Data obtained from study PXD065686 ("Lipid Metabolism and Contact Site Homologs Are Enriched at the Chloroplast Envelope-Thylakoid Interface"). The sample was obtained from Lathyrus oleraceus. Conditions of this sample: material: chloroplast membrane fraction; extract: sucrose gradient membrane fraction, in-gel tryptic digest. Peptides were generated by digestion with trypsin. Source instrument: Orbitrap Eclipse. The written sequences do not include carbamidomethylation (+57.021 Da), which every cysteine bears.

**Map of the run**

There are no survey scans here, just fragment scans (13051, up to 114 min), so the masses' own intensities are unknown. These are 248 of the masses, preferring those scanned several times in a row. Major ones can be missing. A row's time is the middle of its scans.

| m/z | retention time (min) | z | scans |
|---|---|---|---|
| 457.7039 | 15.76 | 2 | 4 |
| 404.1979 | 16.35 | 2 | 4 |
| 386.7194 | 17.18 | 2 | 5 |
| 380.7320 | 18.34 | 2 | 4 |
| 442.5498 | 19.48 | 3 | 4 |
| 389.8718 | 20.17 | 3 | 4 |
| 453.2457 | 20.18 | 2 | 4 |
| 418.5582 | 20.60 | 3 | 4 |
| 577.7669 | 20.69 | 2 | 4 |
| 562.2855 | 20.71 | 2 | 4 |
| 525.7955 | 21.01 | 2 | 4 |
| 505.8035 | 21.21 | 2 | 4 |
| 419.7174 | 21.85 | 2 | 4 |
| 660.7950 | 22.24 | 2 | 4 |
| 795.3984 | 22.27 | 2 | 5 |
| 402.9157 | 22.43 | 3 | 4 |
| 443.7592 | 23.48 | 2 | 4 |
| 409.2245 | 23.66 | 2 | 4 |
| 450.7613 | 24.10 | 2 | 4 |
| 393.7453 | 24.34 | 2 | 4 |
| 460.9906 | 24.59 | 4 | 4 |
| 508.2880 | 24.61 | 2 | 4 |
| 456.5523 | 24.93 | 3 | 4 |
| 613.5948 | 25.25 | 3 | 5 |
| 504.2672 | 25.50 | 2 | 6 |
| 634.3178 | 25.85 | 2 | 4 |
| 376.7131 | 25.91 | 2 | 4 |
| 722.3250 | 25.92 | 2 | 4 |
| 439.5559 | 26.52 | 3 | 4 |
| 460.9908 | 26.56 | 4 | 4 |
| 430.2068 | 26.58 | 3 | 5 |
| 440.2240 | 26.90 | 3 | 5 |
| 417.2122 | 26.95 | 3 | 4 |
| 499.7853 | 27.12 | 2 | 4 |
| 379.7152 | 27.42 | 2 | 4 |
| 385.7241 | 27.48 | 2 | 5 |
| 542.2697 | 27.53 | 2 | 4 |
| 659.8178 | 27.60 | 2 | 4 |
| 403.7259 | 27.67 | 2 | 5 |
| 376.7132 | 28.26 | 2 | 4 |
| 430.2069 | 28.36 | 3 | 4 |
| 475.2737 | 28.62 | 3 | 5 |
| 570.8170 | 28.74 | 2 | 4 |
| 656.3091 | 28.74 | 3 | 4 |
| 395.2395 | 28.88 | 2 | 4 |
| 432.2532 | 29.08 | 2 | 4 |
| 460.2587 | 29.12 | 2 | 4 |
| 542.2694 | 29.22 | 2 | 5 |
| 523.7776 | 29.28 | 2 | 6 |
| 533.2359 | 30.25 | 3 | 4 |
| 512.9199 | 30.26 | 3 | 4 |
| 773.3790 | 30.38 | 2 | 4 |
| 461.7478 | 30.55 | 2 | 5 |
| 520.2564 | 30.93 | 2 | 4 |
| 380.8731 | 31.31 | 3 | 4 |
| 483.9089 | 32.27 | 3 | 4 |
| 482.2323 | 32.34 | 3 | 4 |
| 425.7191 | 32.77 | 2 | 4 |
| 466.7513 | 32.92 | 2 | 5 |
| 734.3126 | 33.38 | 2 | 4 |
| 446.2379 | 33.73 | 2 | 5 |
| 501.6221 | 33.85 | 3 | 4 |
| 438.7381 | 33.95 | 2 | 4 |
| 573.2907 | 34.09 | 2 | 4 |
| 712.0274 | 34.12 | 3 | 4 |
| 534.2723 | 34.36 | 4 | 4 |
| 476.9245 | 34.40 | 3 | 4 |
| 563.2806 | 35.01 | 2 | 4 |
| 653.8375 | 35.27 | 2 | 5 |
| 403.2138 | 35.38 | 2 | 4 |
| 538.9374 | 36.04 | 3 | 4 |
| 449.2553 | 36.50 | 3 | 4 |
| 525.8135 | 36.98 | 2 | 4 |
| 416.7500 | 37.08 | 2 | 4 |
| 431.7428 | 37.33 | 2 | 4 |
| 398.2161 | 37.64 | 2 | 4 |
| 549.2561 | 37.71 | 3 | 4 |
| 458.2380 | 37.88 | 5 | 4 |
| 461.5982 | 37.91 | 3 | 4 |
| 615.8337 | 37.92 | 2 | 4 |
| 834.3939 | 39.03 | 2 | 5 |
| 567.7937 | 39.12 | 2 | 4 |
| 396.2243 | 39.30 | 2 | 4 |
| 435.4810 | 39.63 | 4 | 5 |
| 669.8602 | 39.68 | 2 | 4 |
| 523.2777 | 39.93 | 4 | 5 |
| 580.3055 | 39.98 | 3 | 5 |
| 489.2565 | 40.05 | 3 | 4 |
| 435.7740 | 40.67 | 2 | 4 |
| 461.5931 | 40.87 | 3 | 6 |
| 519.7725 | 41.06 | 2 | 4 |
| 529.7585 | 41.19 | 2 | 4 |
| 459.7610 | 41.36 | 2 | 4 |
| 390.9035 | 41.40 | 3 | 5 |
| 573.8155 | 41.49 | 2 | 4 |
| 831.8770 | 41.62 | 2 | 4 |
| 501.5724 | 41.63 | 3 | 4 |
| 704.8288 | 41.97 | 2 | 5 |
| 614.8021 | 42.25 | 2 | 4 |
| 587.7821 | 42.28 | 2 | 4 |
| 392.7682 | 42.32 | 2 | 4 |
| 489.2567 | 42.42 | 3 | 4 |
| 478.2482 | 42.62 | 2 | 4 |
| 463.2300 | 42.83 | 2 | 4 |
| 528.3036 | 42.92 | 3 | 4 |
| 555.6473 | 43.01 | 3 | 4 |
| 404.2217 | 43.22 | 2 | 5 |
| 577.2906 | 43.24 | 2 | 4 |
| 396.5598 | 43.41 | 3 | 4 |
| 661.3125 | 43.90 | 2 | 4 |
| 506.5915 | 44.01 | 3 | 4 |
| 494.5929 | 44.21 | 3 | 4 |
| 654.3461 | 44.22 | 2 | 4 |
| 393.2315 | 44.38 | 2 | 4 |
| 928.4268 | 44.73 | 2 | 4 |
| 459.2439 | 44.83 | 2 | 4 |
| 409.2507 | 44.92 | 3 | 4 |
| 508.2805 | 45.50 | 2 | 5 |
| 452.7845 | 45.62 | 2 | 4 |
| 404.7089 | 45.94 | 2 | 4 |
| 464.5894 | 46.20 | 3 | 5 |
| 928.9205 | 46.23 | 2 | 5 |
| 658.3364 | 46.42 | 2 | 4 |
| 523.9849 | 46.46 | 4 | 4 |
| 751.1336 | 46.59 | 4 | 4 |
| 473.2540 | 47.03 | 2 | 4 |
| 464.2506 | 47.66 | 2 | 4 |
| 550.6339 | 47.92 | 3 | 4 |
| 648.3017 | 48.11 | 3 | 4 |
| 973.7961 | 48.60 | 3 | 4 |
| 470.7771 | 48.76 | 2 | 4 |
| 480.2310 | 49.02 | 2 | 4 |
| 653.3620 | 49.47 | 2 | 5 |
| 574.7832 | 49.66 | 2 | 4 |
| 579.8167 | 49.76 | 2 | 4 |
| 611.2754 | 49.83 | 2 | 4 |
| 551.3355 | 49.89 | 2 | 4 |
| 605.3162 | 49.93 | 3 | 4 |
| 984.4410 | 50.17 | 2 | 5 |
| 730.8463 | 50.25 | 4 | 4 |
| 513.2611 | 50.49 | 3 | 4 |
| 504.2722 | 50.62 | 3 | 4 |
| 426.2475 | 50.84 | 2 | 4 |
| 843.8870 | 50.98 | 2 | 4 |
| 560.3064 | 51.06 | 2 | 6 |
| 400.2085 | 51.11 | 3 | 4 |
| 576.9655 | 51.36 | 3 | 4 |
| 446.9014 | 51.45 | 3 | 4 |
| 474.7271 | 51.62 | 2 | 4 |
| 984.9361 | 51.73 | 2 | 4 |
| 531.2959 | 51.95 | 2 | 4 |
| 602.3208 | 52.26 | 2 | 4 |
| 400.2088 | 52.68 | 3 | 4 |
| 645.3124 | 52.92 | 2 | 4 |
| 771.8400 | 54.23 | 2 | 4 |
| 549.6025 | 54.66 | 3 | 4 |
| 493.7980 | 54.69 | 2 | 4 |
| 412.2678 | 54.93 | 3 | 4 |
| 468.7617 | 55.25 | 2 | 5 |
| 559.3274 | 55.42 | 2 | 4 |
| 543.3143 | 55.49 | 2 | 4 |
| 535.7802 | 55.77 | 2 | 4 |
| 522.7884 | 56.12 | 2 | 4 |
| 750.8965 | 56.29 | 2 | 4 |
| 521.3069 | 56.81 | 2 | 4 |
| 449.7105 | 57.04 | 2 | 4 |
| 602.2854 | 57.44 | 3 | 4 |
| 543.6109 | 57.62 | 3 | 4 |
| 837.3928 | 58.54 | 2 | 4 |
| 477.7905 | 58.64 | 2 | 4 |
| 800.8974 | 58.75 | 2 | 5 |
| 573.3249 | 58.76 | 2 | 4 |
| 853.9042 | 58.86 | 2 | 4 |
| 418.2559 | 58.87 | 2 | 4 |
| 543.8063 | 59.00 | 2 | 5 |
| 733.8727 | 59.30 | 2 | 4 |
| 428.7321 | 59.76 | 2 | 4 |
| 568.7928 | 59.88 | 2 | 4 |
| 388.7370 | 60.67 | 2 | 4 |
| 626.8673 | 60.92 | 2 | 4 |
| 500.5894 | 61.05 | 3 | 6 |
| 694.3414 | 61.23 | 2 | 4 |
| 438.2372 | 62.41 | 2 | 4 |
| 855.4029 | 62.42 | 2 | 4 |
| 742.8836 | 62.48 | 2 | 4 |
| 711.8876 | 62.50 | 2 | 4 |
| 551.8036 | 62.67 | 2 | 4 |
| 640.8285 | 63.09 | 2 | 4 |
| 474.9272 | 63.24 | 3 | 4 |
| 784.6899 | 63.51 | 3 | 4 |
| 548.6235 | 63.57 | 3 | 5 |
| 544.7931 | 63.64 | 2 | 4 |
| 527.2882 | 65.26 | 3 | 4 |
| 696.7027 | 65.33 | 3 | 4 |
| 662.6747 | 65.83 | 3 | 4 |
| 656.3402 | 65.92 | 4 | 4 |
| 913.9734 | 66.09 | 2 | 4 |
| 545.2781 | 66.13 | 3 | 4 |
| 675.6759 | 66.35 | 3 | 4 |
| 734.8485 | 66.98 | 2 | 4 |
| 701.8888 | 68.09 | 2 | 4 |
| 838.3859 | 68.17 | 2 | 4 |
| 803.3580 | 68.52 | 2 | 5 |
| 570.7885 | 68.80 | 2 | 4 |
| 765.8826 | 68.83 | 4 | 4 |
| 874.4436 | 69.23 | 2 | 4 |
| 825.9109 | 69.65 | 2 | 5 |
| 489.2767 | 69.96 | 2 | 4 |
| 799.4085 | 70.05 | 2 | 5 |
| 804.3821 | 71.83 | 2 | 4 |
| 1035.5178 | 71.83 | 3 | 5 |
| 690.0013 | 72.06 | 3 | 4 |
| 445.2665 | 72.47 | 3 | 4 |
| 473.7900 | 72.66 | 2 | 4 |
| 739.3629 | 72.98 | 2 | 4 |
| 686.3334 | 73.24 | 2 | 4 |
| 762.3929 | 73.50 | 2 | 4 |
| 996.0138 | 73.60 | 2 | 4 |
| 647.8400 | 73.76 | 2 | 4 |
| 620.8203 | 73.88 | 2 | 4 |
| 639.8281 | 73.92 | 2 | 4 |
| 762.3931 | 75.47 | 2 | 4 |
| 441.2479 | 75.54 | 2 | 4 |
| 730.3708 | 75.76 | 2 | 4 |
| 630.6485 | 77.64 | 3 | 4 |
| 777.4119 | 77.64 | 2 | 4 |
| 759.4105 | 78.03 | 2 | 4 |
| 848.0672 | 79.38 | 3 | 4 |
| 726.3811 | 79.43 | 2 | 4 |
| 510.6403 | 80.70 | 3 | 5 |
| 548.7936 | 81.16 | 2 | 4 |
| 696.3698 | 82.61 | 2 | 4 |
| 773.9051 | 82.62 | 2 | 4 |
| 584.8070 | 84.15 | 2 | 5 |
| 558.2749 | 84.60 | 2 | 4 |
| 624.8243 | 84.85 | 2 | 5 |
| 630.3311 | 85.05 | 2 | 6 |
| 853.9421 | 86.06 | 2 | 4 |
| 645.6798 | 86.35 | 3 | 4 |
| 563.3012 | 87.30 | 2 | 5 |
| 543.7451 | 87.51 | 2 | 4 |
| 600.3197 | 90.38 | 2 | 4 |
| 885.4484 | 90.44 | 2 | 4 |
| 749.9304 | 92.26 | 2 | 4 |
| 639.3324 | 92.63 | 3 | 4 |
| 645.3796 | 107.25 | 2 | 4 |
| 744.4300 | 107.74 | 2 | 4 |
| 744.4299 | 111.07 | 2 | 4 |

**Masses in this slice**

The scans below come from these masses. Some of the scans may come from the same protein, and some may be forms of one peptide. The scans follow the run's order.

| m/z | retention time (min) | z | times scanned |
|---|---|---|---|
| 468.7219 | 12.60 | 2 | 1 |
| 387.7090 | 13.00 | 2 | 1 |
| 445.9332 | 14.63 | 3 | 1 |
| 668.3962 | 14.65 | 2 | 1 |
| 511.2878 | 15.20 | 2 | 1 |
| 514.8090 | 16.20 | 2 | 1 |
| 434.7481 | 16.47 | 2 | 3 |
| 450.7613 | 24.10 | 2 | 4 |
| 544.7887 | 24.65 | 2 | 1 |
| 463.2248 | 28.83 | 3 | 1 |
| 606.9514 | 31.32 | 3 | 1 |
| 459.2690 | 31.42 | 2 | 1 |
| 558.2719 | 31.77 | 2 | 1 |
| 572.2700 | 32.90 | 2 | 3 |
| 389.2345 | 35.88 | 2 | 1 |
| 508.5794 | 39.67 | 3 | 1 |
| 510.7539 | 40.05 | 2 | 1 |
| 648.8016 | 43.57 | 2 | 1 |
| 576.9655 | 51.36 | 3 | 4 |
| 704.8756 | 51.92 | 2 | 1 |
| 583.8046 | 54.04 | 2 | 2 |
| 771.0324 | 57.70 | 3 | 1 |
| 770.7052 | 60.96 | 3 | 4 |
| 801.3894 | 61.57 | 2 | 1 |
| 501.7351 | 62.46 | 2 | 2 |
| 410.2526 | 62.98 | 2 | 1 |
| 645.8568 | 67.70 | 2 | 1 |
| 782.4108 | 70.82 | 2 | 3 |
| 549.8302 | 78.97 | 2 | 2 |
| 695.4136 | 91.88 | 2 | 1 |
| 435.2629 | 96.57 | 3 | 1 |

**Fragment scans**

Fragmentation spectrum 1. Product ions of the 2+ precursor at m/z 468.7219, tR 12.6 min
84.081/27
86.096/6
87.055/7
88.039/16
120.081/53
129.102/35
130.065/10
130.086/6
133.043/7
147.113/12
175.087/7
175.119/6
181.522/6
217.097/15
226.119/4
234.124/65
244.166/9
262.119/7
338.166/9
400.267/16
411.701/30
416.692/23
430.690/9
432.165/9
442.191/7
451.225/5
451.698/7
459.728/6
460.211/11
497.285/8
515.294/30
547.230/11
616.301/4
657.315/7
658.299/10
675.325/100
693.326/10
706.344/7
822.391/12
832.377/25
What each peak is:
y1 +K: 147.113
y2 +P: 244.166
y3 +R: 400.267
y4 +D: 515.294
y5 +C: 675.325
y5^2+: 338.166
y6 +F: 822.391
y6^2+: 411.701
b2 +NF: 262.119
y1-18: 129.102
y1-17: 130.086
y4-18: 497.285
y5-18: 657.315
y5-17: 658.299
a1: 87.055
a2: 234.124
precursor-17^2+: 460.211
int. CDR: 432.165
immonium K-17: 84.081
immonium D: 88.039
immonium F: 120.081
immonium C(cam): 133.043
Rank 1: NFCDRPK (prob. 99%)

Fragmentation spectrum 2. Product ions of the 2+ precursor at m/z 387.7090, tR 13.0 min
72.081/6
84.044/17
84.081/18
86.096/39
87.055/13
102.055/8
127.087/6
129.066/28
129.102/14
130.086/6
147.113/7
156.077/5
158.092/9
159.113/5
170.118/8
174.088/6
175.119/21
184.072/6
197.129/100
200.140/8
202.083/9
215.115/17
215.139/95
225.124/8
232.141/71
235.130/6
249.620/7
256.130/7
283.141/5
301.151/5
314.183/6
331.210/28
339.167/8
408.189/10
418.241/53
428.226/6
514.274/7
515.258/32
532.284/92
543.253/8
What each peak is:
y1 +R: 175.119
y2 +G: 232.141
y3 +V: 331.210
y4 +S: 418.241
y5 +N: 532.284
y1-17: 158.092
y2-17: 215.115
y3-17: 314.183
y5-18: 514.274
y5-17: 515.258
b2-18: 225.124
b3-18: 339.167
a1: 102.055
a2: 215.139
int. NS-28: 174.088
int. NS-18: 184.072
int. NS: 202.083
int. NSV-18: 283.141
int. NSV: 301.151
immonium V: 72.081
immonium E-18: 84.044
immonium L/I: 86.096
immonium N: 87.055
Rank 1: EINSVGR (prob. 99%)

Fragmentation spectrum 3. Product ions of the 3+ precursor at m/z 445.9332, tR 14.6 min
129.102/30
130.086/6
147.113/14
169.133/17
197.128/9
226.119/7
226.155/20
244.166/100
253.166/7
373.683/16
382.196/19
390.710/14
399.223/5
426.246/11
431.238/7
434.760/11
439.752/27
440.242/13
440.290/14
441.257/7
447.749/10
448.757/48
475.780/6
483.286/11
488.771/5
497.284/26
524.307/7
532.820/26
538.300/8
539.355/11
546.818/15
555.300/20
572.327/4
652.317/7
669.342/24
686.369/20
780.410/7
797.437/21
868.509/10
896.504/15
What each peak is:
y1 +K: 147.113
y2 +P: 244.166
y4 +PV: 440.290
y5 +V: 539.355
b4: 441.257
b5 +N: 555.300
b6 +N: 669.342
b7 +K: 797.437
b7^2+: 399.223
b8 +V: 896.504
b8^2+: 448.757
b9^2+ +P: 497.284
b10^2+ +V: 546.818
y1-18: 129.102
y1-17: 130.086
y2-18: 226.155
b2-17: 253.166
b6-17: 652.317
b7-17: 780.410
b7-17^2+: 390.710
b8-18^2+: 439.752
b8-17^2+: 440.242
b9-17^2+: 488.771
b10-17^2+: 538.300
a8: 868.509
int. VP-28: 169.133
int. VP: 197.128
Rank 1: LRGNNNKVPVPK (prob. 99%)

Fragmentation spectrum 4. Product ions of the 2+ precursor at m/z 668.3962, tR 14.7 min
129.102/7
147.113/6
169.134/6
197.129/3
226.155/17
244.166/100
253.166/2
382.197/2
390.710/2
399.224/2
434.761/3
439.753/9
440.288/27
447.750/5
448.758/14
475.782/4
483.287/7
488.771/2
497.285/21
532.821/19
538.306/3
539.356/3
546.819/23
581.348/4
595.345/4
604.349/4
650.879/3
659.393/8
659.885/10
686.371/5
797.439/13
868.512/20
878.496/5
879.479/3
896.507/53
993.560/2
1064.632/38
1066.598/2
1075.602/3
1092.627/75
Same neutral mass as scan 3, at another charge and at about the same time. Recurring here: scan 3's b8, b8^2+, b9^2+, b10^2+, y1, y2, y4 and y5.
What each peak is:
y1 +K: 147.113
y2 +P: 244.166
y4 +PV: 440.288
y5 +V: 539.356
y10: 1066.598
b7: 797.439
b7^2+: 399.224
b8 +V: 896.507
b8^2+: 448.758
b9 +P: 993.560
b9^2+: 497.285
b10 +V: 1092.627
b10^2+: 546.819
b11^2+ +P: 595.345
y1-18: 129.102
y2-18: 226.155
b2-17: 253.166
b7-17^2+: 390.710
b8-18: 878.496
b8-17: 879.479
b8-18^2+: 439.753
b9-17^2+: 488.771
b10-17: 1075.602
b10-17^2+: 538.306
a8: 868.512
a10: 1064.632
precursor-18^2+: 659.393
precursor-17^2+: 659.885
int. VP-28: 169.134
int. VP: 197.129
Rank 1: LRGNNNKVPVPK (prob. 99%)

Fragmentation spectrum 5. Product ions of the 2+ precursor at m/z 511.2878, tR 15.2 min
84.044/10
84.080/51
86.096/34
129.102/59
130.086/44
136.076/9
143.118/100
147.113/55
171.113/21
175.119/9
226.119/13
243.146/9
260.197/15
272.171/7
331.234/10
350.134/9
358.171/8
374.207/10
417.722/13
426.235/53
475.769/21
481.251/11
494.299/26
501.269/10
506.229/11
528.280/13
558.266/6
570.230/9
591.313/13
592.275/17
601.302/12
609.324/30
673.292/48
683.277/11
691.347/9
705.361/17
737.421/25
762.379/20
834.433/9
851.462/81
What each peak is:
y1 +K: 147.113
y2 +L: 260.197
y3 +A: 331.234
y4 +Y: 494.299
y5 +D: 609.324
y6 +K: 737.421
y7 +N: 851.462
y7^2+: 426.235
y8^2+ +V: 475.769
b2 +AV: 171.113
b5 +NKD: 528.280
b6 +Y: 691.347
b7 +A: 762.379
y1-18: 129.102
y1-17: 130.086
y5-18: 591.313
y7-17: 834.433
y7-17^2+: 417.722
a2: 143.118
int. NK: 243.146
int. DYA: 350.134
int. NKD: 358.171
immonium K-17: 84.080
immonium L/I: 86.096
immonium Y: 136.076
Rank 1: AVNKDYALK (prob. 99%)

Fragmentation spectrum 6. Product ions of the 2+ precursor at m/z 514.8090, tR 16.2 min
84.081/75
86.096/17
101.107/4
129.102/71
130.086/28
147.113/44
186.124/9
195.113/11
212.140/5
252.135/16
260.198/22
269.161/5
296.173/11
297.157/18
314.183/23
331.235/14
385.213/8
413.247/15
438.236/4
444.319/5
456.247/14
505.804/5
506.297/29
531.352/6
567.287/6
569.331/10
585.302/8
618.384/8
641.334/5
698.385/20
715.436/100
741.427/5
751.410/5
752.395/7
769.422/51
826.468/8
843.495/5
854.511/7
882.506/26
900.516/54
What each peak is:
y1 +K: 147.113
y2 +L: 260.198
y3 +A: 331.235
y4 +L: 444.319
y5 +S: 531.352
y6 +S: 618.384
y7 +P: 715.436
y8 +Q: 843.495
y9 +G: 900.516
b2 +KG: 186.124
b3 +Q: 314.183
b6 +PSS: 585.302
b7 +L: 698.385
b8 +A: 769.422
b8^2+: 385.213
b9 +L: 882.506
y1-18: 129.102
y1-17: 130.086
y8-17: 826.468
y8-18^2+: 413.247
b3-18: 296.173
b3-17: 297.157
b6-18: 567.287
b8-18: 751.410
b8-17: 752.395
a1: 101.107
a8: 741.427
a9: 854.511
precursor-18^2+: 505.804
precursor-17^2+: 506.297
int. PSSLA: 456.247
int. PSSLAL: 569.331
immonium K-17: 84.081
immonium L/I: 86.096
Rank 1: KGQPSSLALK (prob. 99%)

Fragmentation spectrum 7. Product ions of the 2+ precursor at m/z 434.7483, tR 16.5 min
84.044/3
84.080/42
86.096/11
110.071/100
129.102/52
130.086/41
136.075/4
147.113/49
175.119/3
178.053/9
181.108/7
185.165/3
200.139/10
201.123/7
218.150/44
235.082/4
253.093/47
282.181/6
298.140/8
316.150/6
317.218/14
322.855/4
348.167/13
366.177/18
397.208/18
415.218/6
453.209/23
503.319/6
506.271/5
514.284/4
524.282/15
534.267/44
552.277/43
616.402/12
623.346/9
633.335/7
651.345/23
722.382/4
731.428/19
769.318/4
What each peak is:
y1 +K: 147.113
y2 +A: 218.150
y3 +V: 317.218
y5 +SV: 503.319
y6 +L: 616.402
y7 +D: 731.428
b2 +HD: 253.093
b3 +L: 366.177
b4 +S: 453.209
b5 +V: 552.277
b6 +V: 651.345
b7 +A: 722.382
y1-18: 129.102
y1-17: 130.086
y2-18: 200.139
y2-17: 201.123
b2-18: 235.082
b3-18: 348.167
b5-18: 534.267
b6-18: 633.335
a5: 524.282
a6: 623.346
int. DLS-18: 298.140
int. DLS: 316.150
int. DLSV: 415.218
immonium K-17: 84.080
immonium L/I: 86.096
immonium H: 110.071
Rank 1: HDLSVVAK (prob. 99%)

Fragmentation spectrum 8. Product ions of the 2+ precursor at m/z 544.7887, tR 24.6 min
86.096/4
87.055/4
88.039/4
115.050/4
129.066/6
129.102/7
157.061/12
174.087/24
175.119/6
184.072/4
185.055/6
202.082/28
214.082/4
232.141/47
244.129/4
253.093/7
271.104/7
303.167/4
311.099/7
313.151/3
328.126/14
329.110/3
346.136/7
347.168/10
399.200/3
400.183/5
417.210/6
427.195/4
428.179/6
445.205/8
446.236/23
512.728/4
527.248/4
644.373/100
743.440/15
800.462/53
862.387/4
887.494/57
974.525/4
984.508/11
What each peak is:
y1 +R: 175.119
y2 +G: 232.141
y3 +D: 347.168
y4 +V: 446.236
y6 +VV: 644.373
y7 +V: 743.440
y8 +G: 800.462
y9 +S: 887.494
y10 +S: 974.525
b2 +NS: 202.082
b4 +SG: 346.136
b5 +V: 445.205
b2-18: 184.072
b2-17: 185.055
b3-18: 271.104
b4-18: 328.126
b4-17: 329.110
b5-18: 427.195
b5-17: 428.179
b6-17: 527.248
a1: 87.055
a2: 174.087
a5: 417.210
int. SGV: 244.129
immonium D: 88.039
Rank 1: NSSGVVVVDGR (prob. 99%)

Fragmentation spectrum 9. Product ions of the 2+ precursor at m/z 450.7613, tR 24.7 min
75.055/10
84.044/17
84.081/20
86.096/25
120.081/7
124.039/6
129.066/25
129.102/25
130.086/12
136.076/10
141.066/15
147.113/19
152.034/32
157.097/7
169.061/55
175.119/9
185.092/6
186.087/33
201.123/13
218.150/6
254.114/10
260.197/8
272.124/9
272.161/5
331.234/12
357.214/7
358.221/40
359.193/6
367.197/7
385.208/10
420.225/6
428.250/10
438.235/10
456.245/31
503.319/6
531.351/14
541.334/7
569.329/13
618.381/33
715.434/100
Against scan 6, the neutral mass is about 128.10 Da lighter. Shared peaks include scan 6's y1, y2, y3, y5, y6 and y7. Moved by the same mass: that scan's b3 to 186.087 (b2 here).
What each peak is:
y1 +K: 147.113
y2 +L: 260.197
y3 +A: 331.234
y5 +SL: 531.351
y6 +S: 618.381
y7 +P: 715.434
y7^2+: 358.221
b2 +GQ: 186.087
y1-18: 129.102
y1-17: 130.086
b2-17: 169.061
int. PS-28: 157.097
int. PS: 185.092
int. SL: 201.123
int. PSS-18: 254.114
int. PSS: 272.124
int. SLA: 272.161
int. SSLA: 359.193
int. PSSL: 385.208
int. PSSLA: 456.245
int. PSSLAL: 569.329
immonium Q-17: 84.044
immonium K-17: 84.081
immonium L/I: 86.096
Rank 1: GQPSSLALK (prob. 99%)

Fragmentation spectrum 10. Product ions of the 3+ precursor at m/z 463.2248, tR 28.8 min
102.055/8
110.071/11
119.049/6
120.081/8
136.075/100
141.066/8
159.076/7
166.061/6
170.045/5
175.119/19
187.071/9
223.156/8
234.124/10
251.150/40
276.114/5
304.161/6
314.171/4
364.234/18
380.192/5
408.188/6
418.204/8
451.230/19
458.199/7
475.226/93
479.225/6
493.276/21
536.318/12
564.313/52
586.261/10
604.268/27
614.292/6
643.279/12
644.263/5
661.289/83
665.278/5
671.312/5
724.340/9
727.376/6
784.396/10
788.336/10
What each peak is:
y1 +R: 175.119
y2 +E: 304.161
y3 +N: 418.204
y4 +G: 475.226
y5 +E: 604.268
y6 +G: 661.289
b2 +IH: 251.150
b3 +I: 364.234
b4 +E: 493.276
b5 +A: 564.313
b6 +Y: 727.376
b7 +G: 784.396
y4-17: 458.199
y5-18: 586.261
y6-18: 643.279
y6-17: 644.263
a2: 223.156
a5: 536.318
int. GE-28: 159.076
int. GE: 187.071
int. IEA: 314.171
int. HIE: 380.192
int. HIEA: 451.230
immonium E: 102.055
immonium H: 110.071
immonium Y: 136.075
Rank 1: IHIEAYGEGNER (prob. 99%)

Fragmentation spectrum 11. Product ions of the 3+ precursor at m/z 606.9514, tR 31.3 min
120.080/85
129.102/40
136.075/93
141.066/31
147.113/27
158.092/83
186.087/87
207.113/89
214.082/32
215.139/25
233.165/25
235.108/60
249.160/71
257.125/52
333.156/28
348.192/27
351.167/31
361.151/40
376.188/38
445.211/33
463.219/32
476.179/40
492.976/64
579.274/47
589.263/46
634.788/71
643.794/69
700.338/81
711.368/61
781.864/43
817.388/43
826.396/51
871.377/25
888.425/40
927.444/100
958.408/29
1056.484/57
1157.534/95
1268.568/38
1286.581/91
What each peak is:
y1 +K: 147.113
y6: 711.368
y7 +D: 826.396
y8 +T: 927.444
y9 +E: 1056.484
y10 +T: 1157.534
y10^2+: 579.274
y11 +E: 1286.581
y11^2+: 643.794
y12^2+ +I: 700.338
y13^2+ +Y: 781.864
y14^2+ +A: 817.388
b2 +NA: 186.087
b3 +A: 257.125
y1-18: 129.102
y11-18: 1268.568
y11-18^2+: 634.788
a2: 158.092
int. AY-28: 207.113
int. AY: 235.108
int. AYI: 348.192
immonium Y: 136.075
Rank 1: NAAYIETETDGSKYEK (prob. 99%)

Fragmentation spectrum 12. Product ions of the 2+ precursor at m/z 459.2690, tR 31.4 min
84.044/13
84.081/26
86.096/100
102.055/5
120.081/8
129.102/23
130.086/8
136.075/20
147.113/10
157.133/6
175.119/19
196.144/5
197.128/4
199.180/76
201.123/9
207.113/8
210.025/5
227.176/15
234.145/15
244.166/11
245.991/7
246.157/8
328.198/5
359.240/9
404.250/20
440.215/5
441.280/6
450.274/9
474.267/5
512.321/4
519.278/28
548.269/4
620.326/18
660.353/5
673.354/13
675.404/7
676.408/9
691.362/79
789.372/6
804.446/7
What each peak is:
y1 +K: 147.113
y2 +S: 234.145
y4 +GL: 404.250
y5 +N(+0.98): 519.278
y6 +T: 620.326
y7 +A: 691.362
y8 +I: 804.446
b2 +LI: 227.176
y1-18: 129.102
y1-17: 130.086
y7-18: 673.354
a2: 199.180
int. LS: 201.123
immonium K-17: 84.081
immonium L/I: 86.096
Rank 1: LIATN(+0.98)GLSK (prob. 99%)

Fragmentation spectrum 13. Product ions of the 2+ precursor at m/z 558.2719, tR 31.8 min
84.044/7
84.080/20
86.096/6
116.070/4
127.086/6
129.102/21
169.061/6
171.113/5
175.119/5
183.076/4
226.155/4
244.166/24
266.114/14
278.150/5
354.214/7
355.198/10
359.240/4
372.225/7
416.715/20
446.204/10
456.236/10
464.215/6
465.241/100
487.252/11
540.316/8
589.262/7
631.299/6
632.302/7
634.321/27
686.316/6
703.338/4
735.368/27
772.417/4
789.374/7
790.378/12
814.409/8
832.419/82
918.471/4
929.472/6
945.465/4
What each peak is:
y2 +PK: 244.166
y3 +Q: 372.225
y4 +D: 487.252
y5 +F: 634.321
y6 +T: 735.368
y7 +P: 832.419
y7^2+: 416.715
y8 +P: 929.472
y8^2+: 465.241
y1-18: 129.102
y2-18: 226.155
y3-18: 354.214
y3-17: 355.198
y7-18: 814.409
y8-18^2+: 456.236
b2-18: 169.061
b3-18: 266.114
b5-18: 464.215
int. PTFDQ: 589.262
int. PPTFDQ: 686.316
immonium E-18: 84.044
immonium K-17: 84.080
Rank 1: EGPPTFDQPK (prob. 99%)

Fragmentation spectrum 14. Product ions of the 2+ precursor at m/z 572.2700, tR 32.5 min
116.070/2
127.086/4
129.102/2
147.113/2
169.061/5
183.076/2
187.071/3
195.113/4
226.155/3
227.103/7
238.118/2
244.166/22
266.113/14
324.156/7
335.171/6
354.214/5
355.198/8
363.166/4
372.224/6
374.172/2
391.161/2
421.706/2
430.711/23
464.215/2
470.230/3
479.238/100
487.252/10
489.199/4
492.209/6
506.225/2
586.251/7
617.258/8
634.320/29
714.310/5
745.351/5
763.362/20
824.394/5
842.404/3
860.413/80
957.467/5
What each peak is:
y1 +K: 147.113
y2 +P: 244.166
y3 +Q: 372.224
y4 +D: 487.252
y5 +F: 634.320
y6 +E: 763.362
y7 +P: 860.413
y7^2+: 430.711
y8 +P: 957.467
y8^2+: 479.238
b2 +EG: 187.071
y1-18: 129.102
y2-18: 226.155
y3-18: 354.214
y3-17: 355.198
y6-18: 745.351
y7-18: 842.404
y7-18^2+: 421.706
b2-18: 169.061
b3-18: 266.113
b4-18: 363.166
b5-18: 492.209
int. PP: 195.113
int. PE: 227.103
int. PPE: 324.156
int. PEF: 374.172
int. FDQ: 391.161
int. PEFD: 489.199
int. PPEFD: 586.251
int. PEFDQ: 617.258
int. PPEFDQ: 714.310
Rank 1: EGPPEFDQPK (prob. 99%)

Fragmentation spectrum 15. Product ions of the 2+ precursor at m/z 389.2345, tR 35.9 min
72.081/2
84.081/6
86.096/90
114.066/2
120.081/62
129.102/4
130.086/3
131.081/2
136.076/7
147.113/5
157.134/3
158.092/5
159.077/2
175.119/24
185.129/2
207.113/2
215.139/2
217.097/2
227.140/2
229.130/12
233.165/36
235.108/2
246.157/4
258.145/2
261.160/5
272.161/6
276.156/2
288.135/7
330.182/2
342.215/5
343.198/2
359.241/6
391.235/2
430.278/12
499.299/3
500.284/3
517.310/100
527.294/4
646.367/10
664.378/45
What each peak is:
y1 +R: 175.119
y2 +A: 246.157
y3 +I: 359.241
y4 +A: 430.278
y5 +S: 517.310
y6 +F: 664.378
b2 +IF: 261.160
y1-17: 158.092
y2-17: 229.130
y3-17: 342.215
y5-18: 499.299
y5-17: 500.284
y6-18: 646.367
b3-18: 330.182
a2: 233.165
int. SA-28: 131.081
int. AI-28: 157.134
int. SA: 159.077
int. AI: 185.129
int. FS-28: 207.113
int. FS-18: 217.097
int. FS: 235.108
int. SAI: 272.161
int. SAIA: 343.198
immonium L/I: 86.096
immonium F: 120.081
Rank 1: IFSAIAR (prob. 99%)

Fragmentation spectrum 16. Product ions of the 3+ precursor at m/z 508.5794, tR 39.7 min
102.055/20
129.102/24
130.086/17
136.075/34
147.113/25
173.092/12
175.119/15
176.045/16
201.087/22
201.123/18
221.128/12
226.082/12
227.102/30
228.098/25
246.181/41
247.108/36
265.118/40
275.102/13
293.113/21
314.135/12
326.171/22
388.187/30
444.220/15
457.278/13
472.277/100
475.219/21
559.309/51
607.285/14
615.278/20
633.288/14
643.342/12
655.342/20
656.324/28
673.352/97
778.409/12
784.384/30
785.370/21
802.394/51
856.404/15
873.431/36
What each peak is:
y1 +K: 147.113
y2 +V: 246.181
y4 +PE: 472.277
y5 +S: 559.309
y6 +N: 673.352
y7 +E: 802.394
y8 +A: 873.431
b2 +EY: 293.113
y1-18: 129.102
y1-17: 130.086
y6-18: 655.342
y6-17: 656.324
y7-18: 784.384
y7-17: 785.370
y8-17: 856.404
b2-18: 275.102
b3-18: 388.187
b4-18: 475.219
b6-18: 633.288
a1: 102.055
a2: 265.118
int. AE-28: 173.092
int. AE: 201.087
int. LS: 201.123
int. PE: 227.102
int. SPE: 314.135
int. PEV: 326.171
immonium Y: 136.075
Rank 1: EYLSSAAENSPEVK (prob. 99%)

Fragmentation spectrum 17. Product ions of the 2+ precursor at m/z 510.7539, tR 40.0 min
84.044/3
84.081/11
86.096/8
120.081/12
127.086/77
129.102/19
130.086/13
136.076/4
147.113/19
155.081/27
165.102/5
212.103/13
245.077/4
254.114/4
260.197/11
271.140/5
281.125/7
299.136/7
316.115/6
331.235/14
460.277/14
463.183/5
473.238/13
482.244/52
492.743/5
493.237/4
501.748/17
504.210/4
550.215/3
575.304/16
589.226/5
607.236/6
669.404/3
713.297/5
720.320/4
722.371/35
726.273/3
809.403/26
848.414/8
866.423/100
What each peak is:
y1 +K: 147.113
y2 +L: 260.197
y3 +A: 331.235
y4 +E: 460.277
y5 +D: 575.304
y6 +F: 722.371
y7 +S: 809.403
y8 +G: 866.423
y9^2+ +P: 482.244
b2 +GP: 155.081
b3 +G: 212.103
b4 +S: 299.136
y1-18: 129.102
y1-17: 130.086
y8-18: 848.414
y9-18^2+: 473.238
b4-18: 281.125
a2: 127.086
a4: 271.140
precursor-18^2+: 501.748
int. DE: 245.077
int. DEA: 316.115
int. FDEA: 463.183
int. PGSFD: 504.210
immonium E-18: 84.044
immonium K-17: 84.081
immonium L/I: 86.096
immonium F: 120.081
Rank 1: GPGSFDEALK (prob. 99%)

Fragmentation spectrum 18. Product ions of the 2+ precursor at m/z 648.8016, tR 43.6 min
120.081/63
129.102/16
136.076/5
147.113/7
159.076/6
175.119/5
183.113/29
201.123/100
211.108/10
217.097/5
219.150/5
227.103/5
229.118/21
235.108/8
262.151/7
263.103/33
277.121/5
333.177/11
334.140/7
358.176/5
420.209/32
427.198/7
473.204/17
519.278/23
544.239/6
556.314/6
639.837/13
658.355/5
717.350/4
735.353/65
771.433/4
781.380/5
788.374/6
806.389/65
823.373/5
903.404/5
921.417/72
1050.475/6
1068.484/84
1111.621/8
What each peak is:
y1 +K: 147.113
y3 +GE: 333.177
y4 +S: 420.209
y5 +V: 519.278
y7 +SE: 735.353
y8 +A: 806.389
y9 +D: 921.417
y10 +F: 1068.484
b2 +EV: 229.118
y1-18: 129.102
y8-18: 788.374
y9-18: 903.404
y10-18: 1050.475
b2-18: 211.108
b3-18: 358.176
b4-18: 473.204
b5-18: 544.239
a2: 201.123
int. AS: 159.076
int. FD-28: 235.108
int. FD: 263.103
int. FDA: 334.140
immonium F: 120.081
Rank 1: EVFDASEVSGEK (prob. 99%)

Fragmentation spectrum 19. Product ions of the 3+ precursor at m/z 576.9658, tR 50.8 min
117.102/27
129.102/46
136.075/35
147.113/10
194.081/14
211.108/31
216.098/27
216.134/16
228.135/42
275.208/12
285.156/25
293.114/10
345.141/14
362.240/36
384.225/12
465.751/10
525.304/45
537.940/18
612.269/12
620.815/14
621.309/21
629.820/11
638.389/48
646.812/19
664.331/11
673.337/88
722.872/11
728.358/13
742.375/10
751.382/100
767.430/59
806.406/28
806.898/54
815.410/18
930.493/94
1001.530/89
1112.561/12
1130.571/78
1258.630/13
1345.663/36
What each peak is:
y1 +K: 147.113
y2 +K: 275.208
y3 +S: 362.240
y4 +Y: 525.304
y5 +L: 638.389
y6 +E: 767.430
y7 +Y: 930.493
y7^2+: 465.751
y8 +A: 1001.530
y9 +E: 1130.571
y10 +Q: 1258.630
y10^2+: 629.820
y11 +S: 1345.663
y11^2+: 673.337
y12^2+ +V: 722.872
y13^2+ +G: 751.382
y14^2+ +Q: 815.410
b2 +VQ: 228.135
b3 +G: 285.156
b4 +V: 384.225
b7 +SQE: 728.358
y1-18: 129.102
y9-18: 1112.561
y10-18^2+: 620.815
y10-17^2+: 621.309
y11-18^2+: 664.331
y13-18^2+: 742.375
y14-18^2+: 806.406
y14-17^2+: 806.898
b2-17: 211.108
int. SQ: 216.098
int. SK: 216.134
int. YE: 293.114
int. SQE: 345.141
immonium Y: 136.075
Rank 1: VQGVSQEAYELYSKK (prob. 99%)

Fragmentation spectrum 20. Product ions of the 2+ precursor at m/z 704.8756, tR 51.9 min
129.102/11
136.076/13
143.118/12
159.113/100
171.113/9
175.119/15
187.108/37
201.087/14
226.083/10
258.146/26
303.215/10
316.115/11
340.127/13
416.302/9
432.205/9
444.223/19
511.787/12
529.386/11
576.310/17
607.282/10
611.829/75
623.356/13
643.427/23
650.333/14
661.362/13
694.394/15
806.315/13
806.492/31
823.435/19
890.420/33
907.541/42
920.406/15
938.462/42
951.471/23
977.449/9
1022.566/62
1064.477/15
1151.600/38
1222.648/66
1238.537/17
What each peak is:
y2 +RK: 303.215
y3 +L: 416.302
y4 +I: 529.386
y5 +N: 643.427
y6 +Y: 806.492
y7 +T: 907.541
y8 +D: 1022.566
y8^2+: 511.787
y9 +E: 1151.600
y9^2+: 576.310
y10 +A: 1222.648
y10^2+: 611.829
y11^2+ +V: 661.362
b2 +SV: 187.108
b3 +A: 258.146
y1-18: 129.102
a2: 159.113
int. VA-28: 143.118
int. VA: 171.113
int. AE: 201.087
int. AED: 316.115
immonium Y: 136.076
Rank 1: SVAEDTYNILRK (prob. 99%)

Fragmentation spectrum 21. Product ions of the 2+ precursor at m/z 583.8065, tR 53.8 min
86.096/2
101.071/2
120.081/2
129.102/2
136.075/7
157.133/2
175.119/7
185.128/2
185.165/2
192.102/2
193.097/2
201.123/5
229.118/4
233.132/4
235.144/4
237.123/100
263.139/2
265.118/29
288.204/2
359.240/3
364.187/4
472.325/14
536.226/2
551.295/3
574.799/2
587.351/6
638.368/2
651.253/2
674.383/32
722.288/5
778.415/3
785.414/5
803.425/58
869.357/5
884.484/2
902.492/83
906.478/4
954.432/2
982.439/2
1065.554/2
What each peak is:
y1 +R: 175.119
y2 +L: 288.204
y3 +A: 359.240
y4 +L: 472.325
y5 +D: 587.351
y6 +S: 674.383
y7 +E: 803.425
y8 +V: 902.492
y9 +Y: 1065.554
b2 +TY: 265.118
b3 +V: 364.187
y7-18: 785.414
y8-18: 884.484
a2: 237.123
precursor-18^2+: 574.799
int. LA-28: 157.133
int. LA: 185.128
int. VE-28: 201.123
int. VE: 229.118
int. YV-28: 235.144
int. YV: 263.139
immonium L/I: 86.096
immonium Y: 136.075
Rank 1: TYVESDLALR (prob. 99%)

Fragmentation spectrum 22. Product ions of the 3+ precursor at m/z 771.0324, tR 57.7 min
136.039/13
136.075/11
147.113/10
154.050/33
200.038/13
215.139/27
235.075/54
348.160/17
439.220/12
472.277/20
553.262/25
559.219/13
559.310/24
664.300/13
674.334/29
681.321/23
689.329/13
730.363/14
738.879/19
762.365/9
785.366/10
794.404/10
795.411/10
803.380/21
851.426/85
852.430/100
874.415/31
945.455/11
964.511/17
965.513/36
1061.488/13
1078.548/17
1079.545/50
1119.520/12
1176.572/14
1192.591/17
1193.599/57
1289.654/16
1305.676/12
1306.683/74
Compared with scan 16, the neutral mass is about 787.36 Da heavier. Recurring here: scan 16's y1, y4 and y5.
What each peak is:
y1 +K: 147.113
y4 +PEV: 472.277
y5 +S: 559.310
y6 +N(+0.98): 674.334
y7 +E: 803.380
y8 +A: 874.415
y9 +A: 945.455
y11 +SS: 1119.520
y7-18: 785.366
y13-18^2+: 689.329
b9-18: 1061.488
a2: 215.139
immonium Y: 136.075
Rank 1: EITEEGKEYLSSAAEN(+0.98)SPEVK (prob. 90%)

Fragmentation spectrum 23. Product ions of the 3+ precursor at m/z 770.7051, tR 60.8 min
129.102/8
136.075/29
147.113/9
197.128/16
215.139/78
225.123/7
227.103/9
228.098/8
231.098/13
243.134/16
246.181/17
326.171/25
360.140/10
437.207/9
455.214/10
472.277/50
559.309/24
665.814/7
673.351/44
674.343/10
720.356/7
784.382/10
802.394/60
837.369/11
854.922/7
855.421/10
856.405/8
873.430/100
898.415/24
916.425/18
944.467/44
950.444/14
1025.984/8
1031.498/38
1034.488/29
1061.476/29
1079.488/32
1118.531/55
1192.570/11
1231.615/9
Relative to scan 22, this peptide measures about 0.98 Da lighter. Recurring here: that scan's y1, y4 and y5. Shifted by that mass: that scan's y6 to 673.351, y7 to 802.394, y8 to 873.430, y9 to 944.467, y11 to 1118.531.
What each peak is:
y1 +K: 147.113
y2 +V: 246.181
y4 +PE: 472.277
y5 +S: 559.309
y6 +N: 673.351
y7 +E: 802.394
y8 +A: 873.430
y9 +A: 944.467
y10 +S: 1031.498
y11 +S: 1118.531
y12 +L: 1231.615
y16^2+: 854.922
y19^2+ +TEE: 1034.488
b2 +EI: 243.134
b8: 916.425
b9 +Y: 1079.488
b10 +L: 1192.570
y1-18: 129.102
y7-18: 784.382
y8-18: 855.421
y8-17: 856.405
y19-17^2+: 1025.984
b2-18: 225.123
b3-18: 326.171
b4-18: 455.214
b8-18: 898.415
b9-18: 1061.476
a2: 215.139
int. PE: 227.103
int. TE: 231.098
int. TEE: 360.140
immonium Y: 136.075
Rank 1: EITEEGKEYLSSAAENSPEVK (prob. 99%)

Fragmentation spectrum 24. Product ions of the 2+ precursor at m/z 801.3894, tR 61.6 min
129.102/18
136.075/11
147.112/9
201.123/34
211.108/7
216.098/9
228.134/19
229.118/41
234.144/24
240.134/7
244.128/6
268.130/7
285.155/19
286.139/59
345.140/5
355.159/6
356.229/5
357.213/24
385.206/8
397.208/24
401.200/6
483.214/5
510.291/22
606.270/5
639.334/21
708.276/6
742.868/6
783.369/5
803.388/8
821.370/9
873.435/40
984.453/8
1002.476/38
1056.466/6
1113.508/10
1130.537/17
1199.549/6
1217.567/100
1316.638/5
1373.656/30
What each peak is:
y1 +K: 147.112
y2 +S: 234.144
y3 +Y: 397.208
y4 +L: 510.291
y5 +E: 639.334
y7 +AY: 873.435
y8 +E: 1002.476
y9 +Q: 1130.537
y10 +S: 1217.567
y11 +V: 1316.638
y12 +G: 1373.656
b2 +VQ(+0.98): 229.118
b3 +G: 286.139
b4 +V: 385.206
y1-18: 129.102
y9-17: 1113.508
y10-18: 1199.549
b2-18: 211.108
b3-18: 268.130
a2: 201.123
a4: 357.213
int. SQ: 216.098
int. GVS: 244.128
int. SQE: 345.140
immonium Y: 136.075
Rank 1: VQ(+0.98)GVSQEAYELYSK (prob. 98%)

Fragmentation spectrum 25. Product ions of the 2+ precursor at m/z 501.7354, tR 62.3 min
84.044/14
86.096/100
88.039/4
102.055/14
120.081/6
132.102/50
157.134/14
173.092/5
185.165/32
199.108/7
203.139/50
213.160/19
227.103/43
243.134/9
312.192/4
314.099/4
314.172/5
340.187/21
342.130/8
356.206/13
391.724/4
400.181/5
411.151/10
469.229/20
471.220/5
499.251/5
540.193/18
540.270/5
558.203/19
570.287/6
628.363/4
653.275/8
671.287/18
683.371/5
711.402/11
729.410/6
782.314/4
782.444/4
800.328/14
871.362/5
What each peak is:
y1 +I: 132.102
y2 +A: 203.139
b5: 558.203
b6 +I: 671.287
b7 +E: 800.328
b8 +A: 871.362
y3-18: 314.172
b3-18: 314.099
b4-18: 411.151
b5-18: 540.193
b6-18: 653.275
b7-18: 782.314
a1: 102.055
int. PE-28: 199.108
int. PE: 227.103
int. EI: 243.134
int. PEI: 340.187
int. DPE: 342.130
int. PEIE: 469.229
int. PEIEA: 540.270
immonium E-18: 84.044
immonium L/I: 86.096
immonium D: 88.039
Rank 1: ESDPEIEAI (prob. 99%)

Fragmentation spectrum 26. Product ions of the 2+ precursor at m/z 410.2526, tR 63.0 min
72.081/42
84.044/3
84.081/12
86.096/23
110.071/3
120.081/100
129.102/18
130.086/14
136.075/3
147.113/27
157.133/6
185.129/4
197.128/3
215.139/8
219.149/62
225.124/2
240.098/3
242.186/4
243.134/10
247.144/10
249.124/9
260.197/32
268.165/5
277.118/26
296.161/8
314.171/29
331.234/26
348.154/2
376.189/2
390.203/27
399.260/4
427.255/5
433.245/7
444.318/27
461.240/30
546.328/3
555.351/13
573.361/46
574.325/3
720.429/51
What each peak is:
y1 +K: 147.113
y2 +I: 260.197
y3 +A: 331.234
y4 +L: 444.318
y5 +E: 573.361
y6 +F: 720.429
b2 +VF: 247.144
b3 +E: 376.189
y1-18: 129.102
y1-17: 130.086
y2-18: 242.186
y5-18: 555.351
a2: 219.149
int. LA-28: 157.133
int. LA: 185.129
int. EL-28: 215.139
int. EL-18: 225.124
int. EL: 243.134
int. FE-28: 249.124
int. FE: 277.118
int. ELA-18: 296.161
int. ELA: 314.171
int. FEL: 390.203
int. ELAI: 427.255
int. FELA: 461.240
immonium V: 72.081
immonium E-18: 84.044
immonium K-17: 84.081
immonium L/I: 86.096
immonium F: 120.081
Rank 1: VFELAIK (prob. 99%)

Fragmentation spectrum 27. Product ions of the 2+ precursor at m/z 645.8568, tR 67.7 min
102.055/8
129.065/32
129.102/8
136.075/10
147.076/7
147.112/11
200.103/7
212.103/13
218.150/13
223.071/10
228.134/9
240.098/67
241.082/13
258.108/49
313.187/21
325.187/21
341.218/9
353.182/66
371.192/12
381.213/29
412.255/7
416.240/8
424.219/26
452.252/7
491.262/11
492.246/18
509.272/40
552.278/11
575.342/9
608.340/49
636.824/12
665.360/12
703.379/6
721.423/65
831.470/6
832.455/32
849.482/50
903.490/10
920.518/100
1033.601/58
What each peak is:
y1 +K: 147.112
y2 +A: 218.150
y3 +Y: 381.213
y4 +Q: 509.272
y5 +V: 608.340
y6 +L: 721.423
y7 +Q: 849.482
y8 +A: 920.518
y9 +L: 1033.601
b2 +EQ: 258.108
b3 +L: 371.192
y1-18: 129.102
y4-18: 491.262
y4-17: 492.246
y7-17: 832.455
y8-17: 903.490
y8-17^2+: 452.252
b2-18: 240.098
b2-17: 241.082
b3-18: 353.182
b4-18: 424.219
b5-18: 552.278
b6-18: 665.360
a1: 102.055
int. AQ: 200.103
int. VQ: 228.134
int. QLA: 313.187
int. QLV: 341.218
int. AQLV: 412.255
immonium Y: 136.075
Rank 1: EQLAQLVQYAK (prob. 99%)

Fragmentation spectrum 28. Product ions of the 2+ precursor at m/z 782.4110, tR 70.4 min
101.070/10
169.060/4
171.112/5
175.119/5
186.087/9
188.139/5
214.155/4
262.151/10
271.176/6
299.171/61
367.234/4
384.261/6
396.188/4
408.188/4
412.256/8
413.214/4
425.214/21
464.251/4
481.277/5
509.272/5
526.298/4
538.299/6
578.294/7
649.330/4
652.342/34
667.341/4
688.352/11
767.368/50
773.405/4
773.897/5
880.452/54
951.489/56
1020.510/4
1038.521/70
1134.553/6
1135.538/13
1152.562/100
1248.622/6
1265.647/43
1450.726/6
What each peak is:
y1 +R: 175.119
y2 +S: 262.151
y3 +Y: 425.214
y4 +I: 538.299
y5 +N: 652.342
y6 +D: 767.368
y7 +I: 880.452
y8 +A: 951.489
y9 +S: 1038.521
y10 +N: 1152.562
y11 +L: 1265.647
y13 +GQ: 1450.726
b2 +IG: 171.112
b3 +Q: 299.171
b4 +L: 412.256
b5 +N: 526.298
y3-17: 408.188
y9-18: 1020.510
y10-18: 1134.553
y10-17: 1135.538
y11-17: 1248.622
y12-18^2+: 688.352
b5-17: 509.272
b7-17: 667.341
a3: 271.176
a4: 384.261
precursor-18^2+: 773.405
precursor-17^2+: 773.897
int. GQ: 186.087
int. GQLN: 413.214
immonium Q: 101.070
Rank 1: IGQLNSAIDNIYSR (prob. 99%)

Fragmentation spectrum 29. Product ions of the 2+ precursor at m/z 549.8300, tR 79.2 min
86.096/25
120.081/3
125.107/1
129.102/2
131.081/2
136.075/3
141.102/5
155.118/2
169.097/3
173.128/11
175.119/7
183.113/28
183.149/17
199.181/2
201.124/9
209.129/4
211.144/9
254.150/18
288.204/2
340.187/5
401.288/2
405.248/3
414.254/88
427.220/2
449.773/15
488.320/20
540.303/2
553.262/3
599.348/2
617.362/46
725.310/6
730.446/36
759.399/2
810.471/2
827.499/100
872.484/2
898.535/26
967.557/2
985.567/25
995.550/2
What each peak is:
y1 +R: 175.119
y2 +I: 288.204
y3 +L: 401.288
y4 +S: 488.320
y5 +E: 617.362
y6 +L: 730.446
y7 +P: 827.499
y7^2+: 414.254
y8 +A: 898.535
y8^2+: 449.773
y9 +S: 985.567
b2 +LS: 201.124
y5-18: 599.348
y7-17: 810.471
y7-18^2+: 405.248
y9-18: 967.557
b2-18: 183.113
b3-18: 254.150
a2: 173.128
int. AP-28: 141.102
int. AP: 169.097
int. PL-28: 183.149
int. PL: 211.144
int. PLE: 340.187
int. PLES: 427.220
int. PLESL: 540.303
immonium L/I: 86.096
Rank 1: LSAPLESLIR (prob. 99%)

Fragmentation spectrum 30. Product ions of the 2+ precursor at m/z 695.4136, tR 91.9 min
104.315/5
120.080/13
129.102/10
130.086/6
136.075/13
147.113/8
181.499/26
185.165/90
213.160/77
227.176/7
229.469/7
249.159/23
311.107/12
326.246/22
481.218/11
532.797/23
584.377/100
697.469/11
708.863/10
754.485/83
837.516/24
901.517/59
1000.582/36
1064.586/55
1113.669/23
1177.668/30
What each peak is:
y1 +K: 147.113
y5: 584.377
y6 +L: 697.469
y7 +G: 754.485
y8 +M(+15.99): 901.517
y9 +Y: 1064.586
y9^2+: 532.797
y10 +I: 1177.668
b2 +VI: 213.160
b3 +I: 326.246
y1-18: 129.102
y1-17: 130.086
y8-64: 837.516
y9-64: 1000.582
y10-64: 1113.669
a2: 185.165
int. II: 227.176
int. YM(+15.99): 311.107
immonium Y: 136.075
Rank 1: VIIYM(+15.99)GLPNLLK (prob. 99%)

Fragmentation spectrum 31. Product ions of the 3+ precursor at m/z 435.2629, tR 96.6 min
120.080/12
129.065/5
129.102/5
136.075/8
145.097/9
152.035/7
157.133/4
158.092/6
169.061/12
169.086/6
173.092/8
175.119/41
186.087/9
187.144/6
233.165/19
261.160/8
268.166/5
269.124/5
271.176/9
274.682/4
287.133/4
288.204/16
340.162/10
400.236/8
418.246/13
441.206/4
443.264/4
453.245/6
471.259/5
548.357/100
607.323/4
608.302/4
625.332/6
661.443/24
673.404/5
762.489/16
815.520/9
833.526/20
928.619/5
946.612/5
What each peak is:
y1 +R: 175.119
y2 +L: 288.204
y4 +LF: 548.357
y4^2+: 274.682
y5 +I: 661.443
y6 +T: 762.489
y7 +A: 833.526
y8 +I: 946.612
b2 +GQ: 186.087
b3 +T: 287.133
b5 +AI: 471.259
y2-17: 271.176
y3-17: 418.246
y7-18: 815.520
b2-17: 169.061
b3-18: 269.124
b4-18: 340.162
b5-18: 453.245
b7-18: 625.332
a2: 158.092
a5: 443.264
int. TA-28: 145.097
int. TA: 173.092
int. LF-28: 233.165
int. LF: 261.160
immonium F: 120.080
Rank 1: GQTAIATILFLR (prob. 99%)

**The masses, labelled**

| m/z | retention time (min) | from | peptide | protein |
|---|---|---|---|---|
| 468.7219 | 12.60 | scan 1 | NFCDRPK | Chromophore lyase CRL, chloroplastic (A0A9D4WL17) |
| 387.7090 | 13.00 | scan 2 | EINSVGR | Protein FATTY ACID EXPORT 3, chloroplastic (A0A9D4XY60) |
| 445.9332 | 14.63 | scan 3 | LRGNNNKVPVPK | Uncharacterized protein (A0A9D5B7S8) |
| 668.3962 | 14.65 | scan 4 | LRGNNNKVPVPK | Uncharacterized protein (A0A9D5B7S8) |
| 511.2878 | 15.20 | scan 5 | AVNKDYALK | inorganic diphosphatase (A0A9D5BRC8) |
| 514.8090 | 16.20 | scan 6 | KGQPSSLALK | Protein FATTY ACID EXPORT 3, chloroplastic (A0A9D4XY60) |
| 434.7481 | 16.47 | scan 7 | HDLSVVAK | Protein FATTY ACID EXPORT 3, chloroplastic (A0A9D4XY60) |
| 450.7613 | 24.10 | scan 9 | GQPSSLALK | Protein FATTY ACID EXPORT 3, chloroplastic (A0A9D4XY60) |
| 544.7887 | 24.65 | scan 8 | NSSGVVVVDGR | Acyl-activating enzyme 16 (A0A9D4ZWQ7) |
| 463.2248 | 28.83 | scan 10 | IHIEAYGEGNER | GS2 |
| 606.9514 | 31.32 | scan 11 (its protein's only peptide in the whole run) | NAAYIETETDGSKYEK | Uncharacterized protein (A0A9D5BLN9) (rests on one peptide) |
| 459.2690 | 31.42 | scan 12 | LIATN(+0.98)GLSK | Sodium-dependent phosphate transport protein 1 (A0A9D5AK93) |
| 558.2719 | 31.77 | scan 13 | EGPPTFDQPK | a variant or close relative of Ribulose bisphosphate carboxylase/oxygenase activase, chloroplastic (A0A9D5AH20) |
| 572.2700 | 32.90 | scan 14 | EGPPEFDQPK | Ribulose bisphosphate carboxylase/oxygenase activase, chloroplastic (A0A9D5AH20) |
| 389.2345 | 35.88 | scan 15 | IFSAIAR | rpl14 |
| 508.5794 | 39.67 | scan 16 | EYLSSAAENSPEVK | Protein FATTY ACID EXPORT 3, chloroplastic (A0A9D4XY60) |
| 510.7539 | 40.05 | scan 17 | GPGSFDEALK | LETM1-like protein (A0A9D4W7Y5) |
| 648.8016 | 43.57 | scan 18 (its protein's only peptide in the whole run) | EVFDASEVSGEK | Leucine aminopeptidase 1 (A0A9D4YLM9) (rests on one peptide) |
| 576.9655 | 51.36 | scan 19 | VQGVSQEAYELYSKK | Protein FATTY ACID EXPORT 3, chloroplastic (A0A9D4XY60) |
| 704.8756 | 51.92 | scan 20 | SVAEDTYNILRK | Outer envelope pore protein 16 (A0A9D4X498) |
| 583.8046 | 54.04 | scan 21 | TYVESDLALR | Polyamine N-acetyltransferase 1 (A0A9D4VMG0) |
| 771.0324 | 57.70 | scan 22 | EITEEGKEYLSSAAEN(+0.98)SPEVK | Protein FATTY ACID EXPORT 3, chloroplastic (A0A9D4XY60) |
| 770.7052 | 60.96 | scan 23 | EITEEGKEYLSSAAENSPEVK | Protein FATTY ACID EXPORT 3, chloroplastic (A0A9D4XY60) |
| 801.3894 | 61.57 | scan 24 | VQ(+0.98)GVSQEAYELYSK | Protein FATTY ACID EXPORT 3, chloroplastic (A0A9D4XY60) |
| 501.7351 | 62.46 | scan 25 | ESDPEIEAI | Uncharacterized protein (A0A9D5B7S8) |
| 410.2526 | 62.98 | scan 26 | VFELAIK | LETM1-like protein (A0A9D4W7Y5) |
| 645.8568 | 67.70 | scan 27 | EQLAQLVQYAK | Aminotransferase class I/classII large domain-containing protein (A0A9D4ZXV3) |
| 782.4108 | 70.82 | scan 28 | IGQLNSAIDNIYSR | Uncharacterized protein (A0A9D5B7S8) |
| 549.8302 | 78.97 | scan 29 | LSAPLESLIR | LETM1-like protein (A0A9D4W7Y5) |
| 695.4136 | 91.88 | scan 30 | VIIYM(+15.99)GLPNLLK | rps3 |
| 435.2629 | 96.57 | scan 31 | GQTAIATILFLR | Protein FATTY ACID EXPORT 3, chloroplastic (A0A9D4XY60) |

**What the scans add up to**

- Scans 2, 6, 7, 9, 16, 19, 22, 23, 24 and 31: 9 peptides of Protein FATTY ACID EXPORT 3, chloroplastic (KIW84_033921, A0A9D4XY60). These scans cover residues 105-119, 140-168 and 240-268 of its 307 residues.
- Scans 3, 4, 25 and 28: 3 peptides of Uncharacterized protein (KIW84_024496, A0A9D5B7S8). These scans cover residues 138-172 of its 172 residues.
- Scans 13 and 14: 2 peptides of Ribulose bisphosphate carboxylase/oxygenase activase, chloroplastic (KIW84_053606, A0A9D5AH20) or of its close relatives.
- Scans 17, 26 and 29: 3 peptides of LETM1-like protein (KIW84_062264, A0A9D4W7Y5). These scans cover residues 138-144, 209-218 and 566-575 of its 905 residues.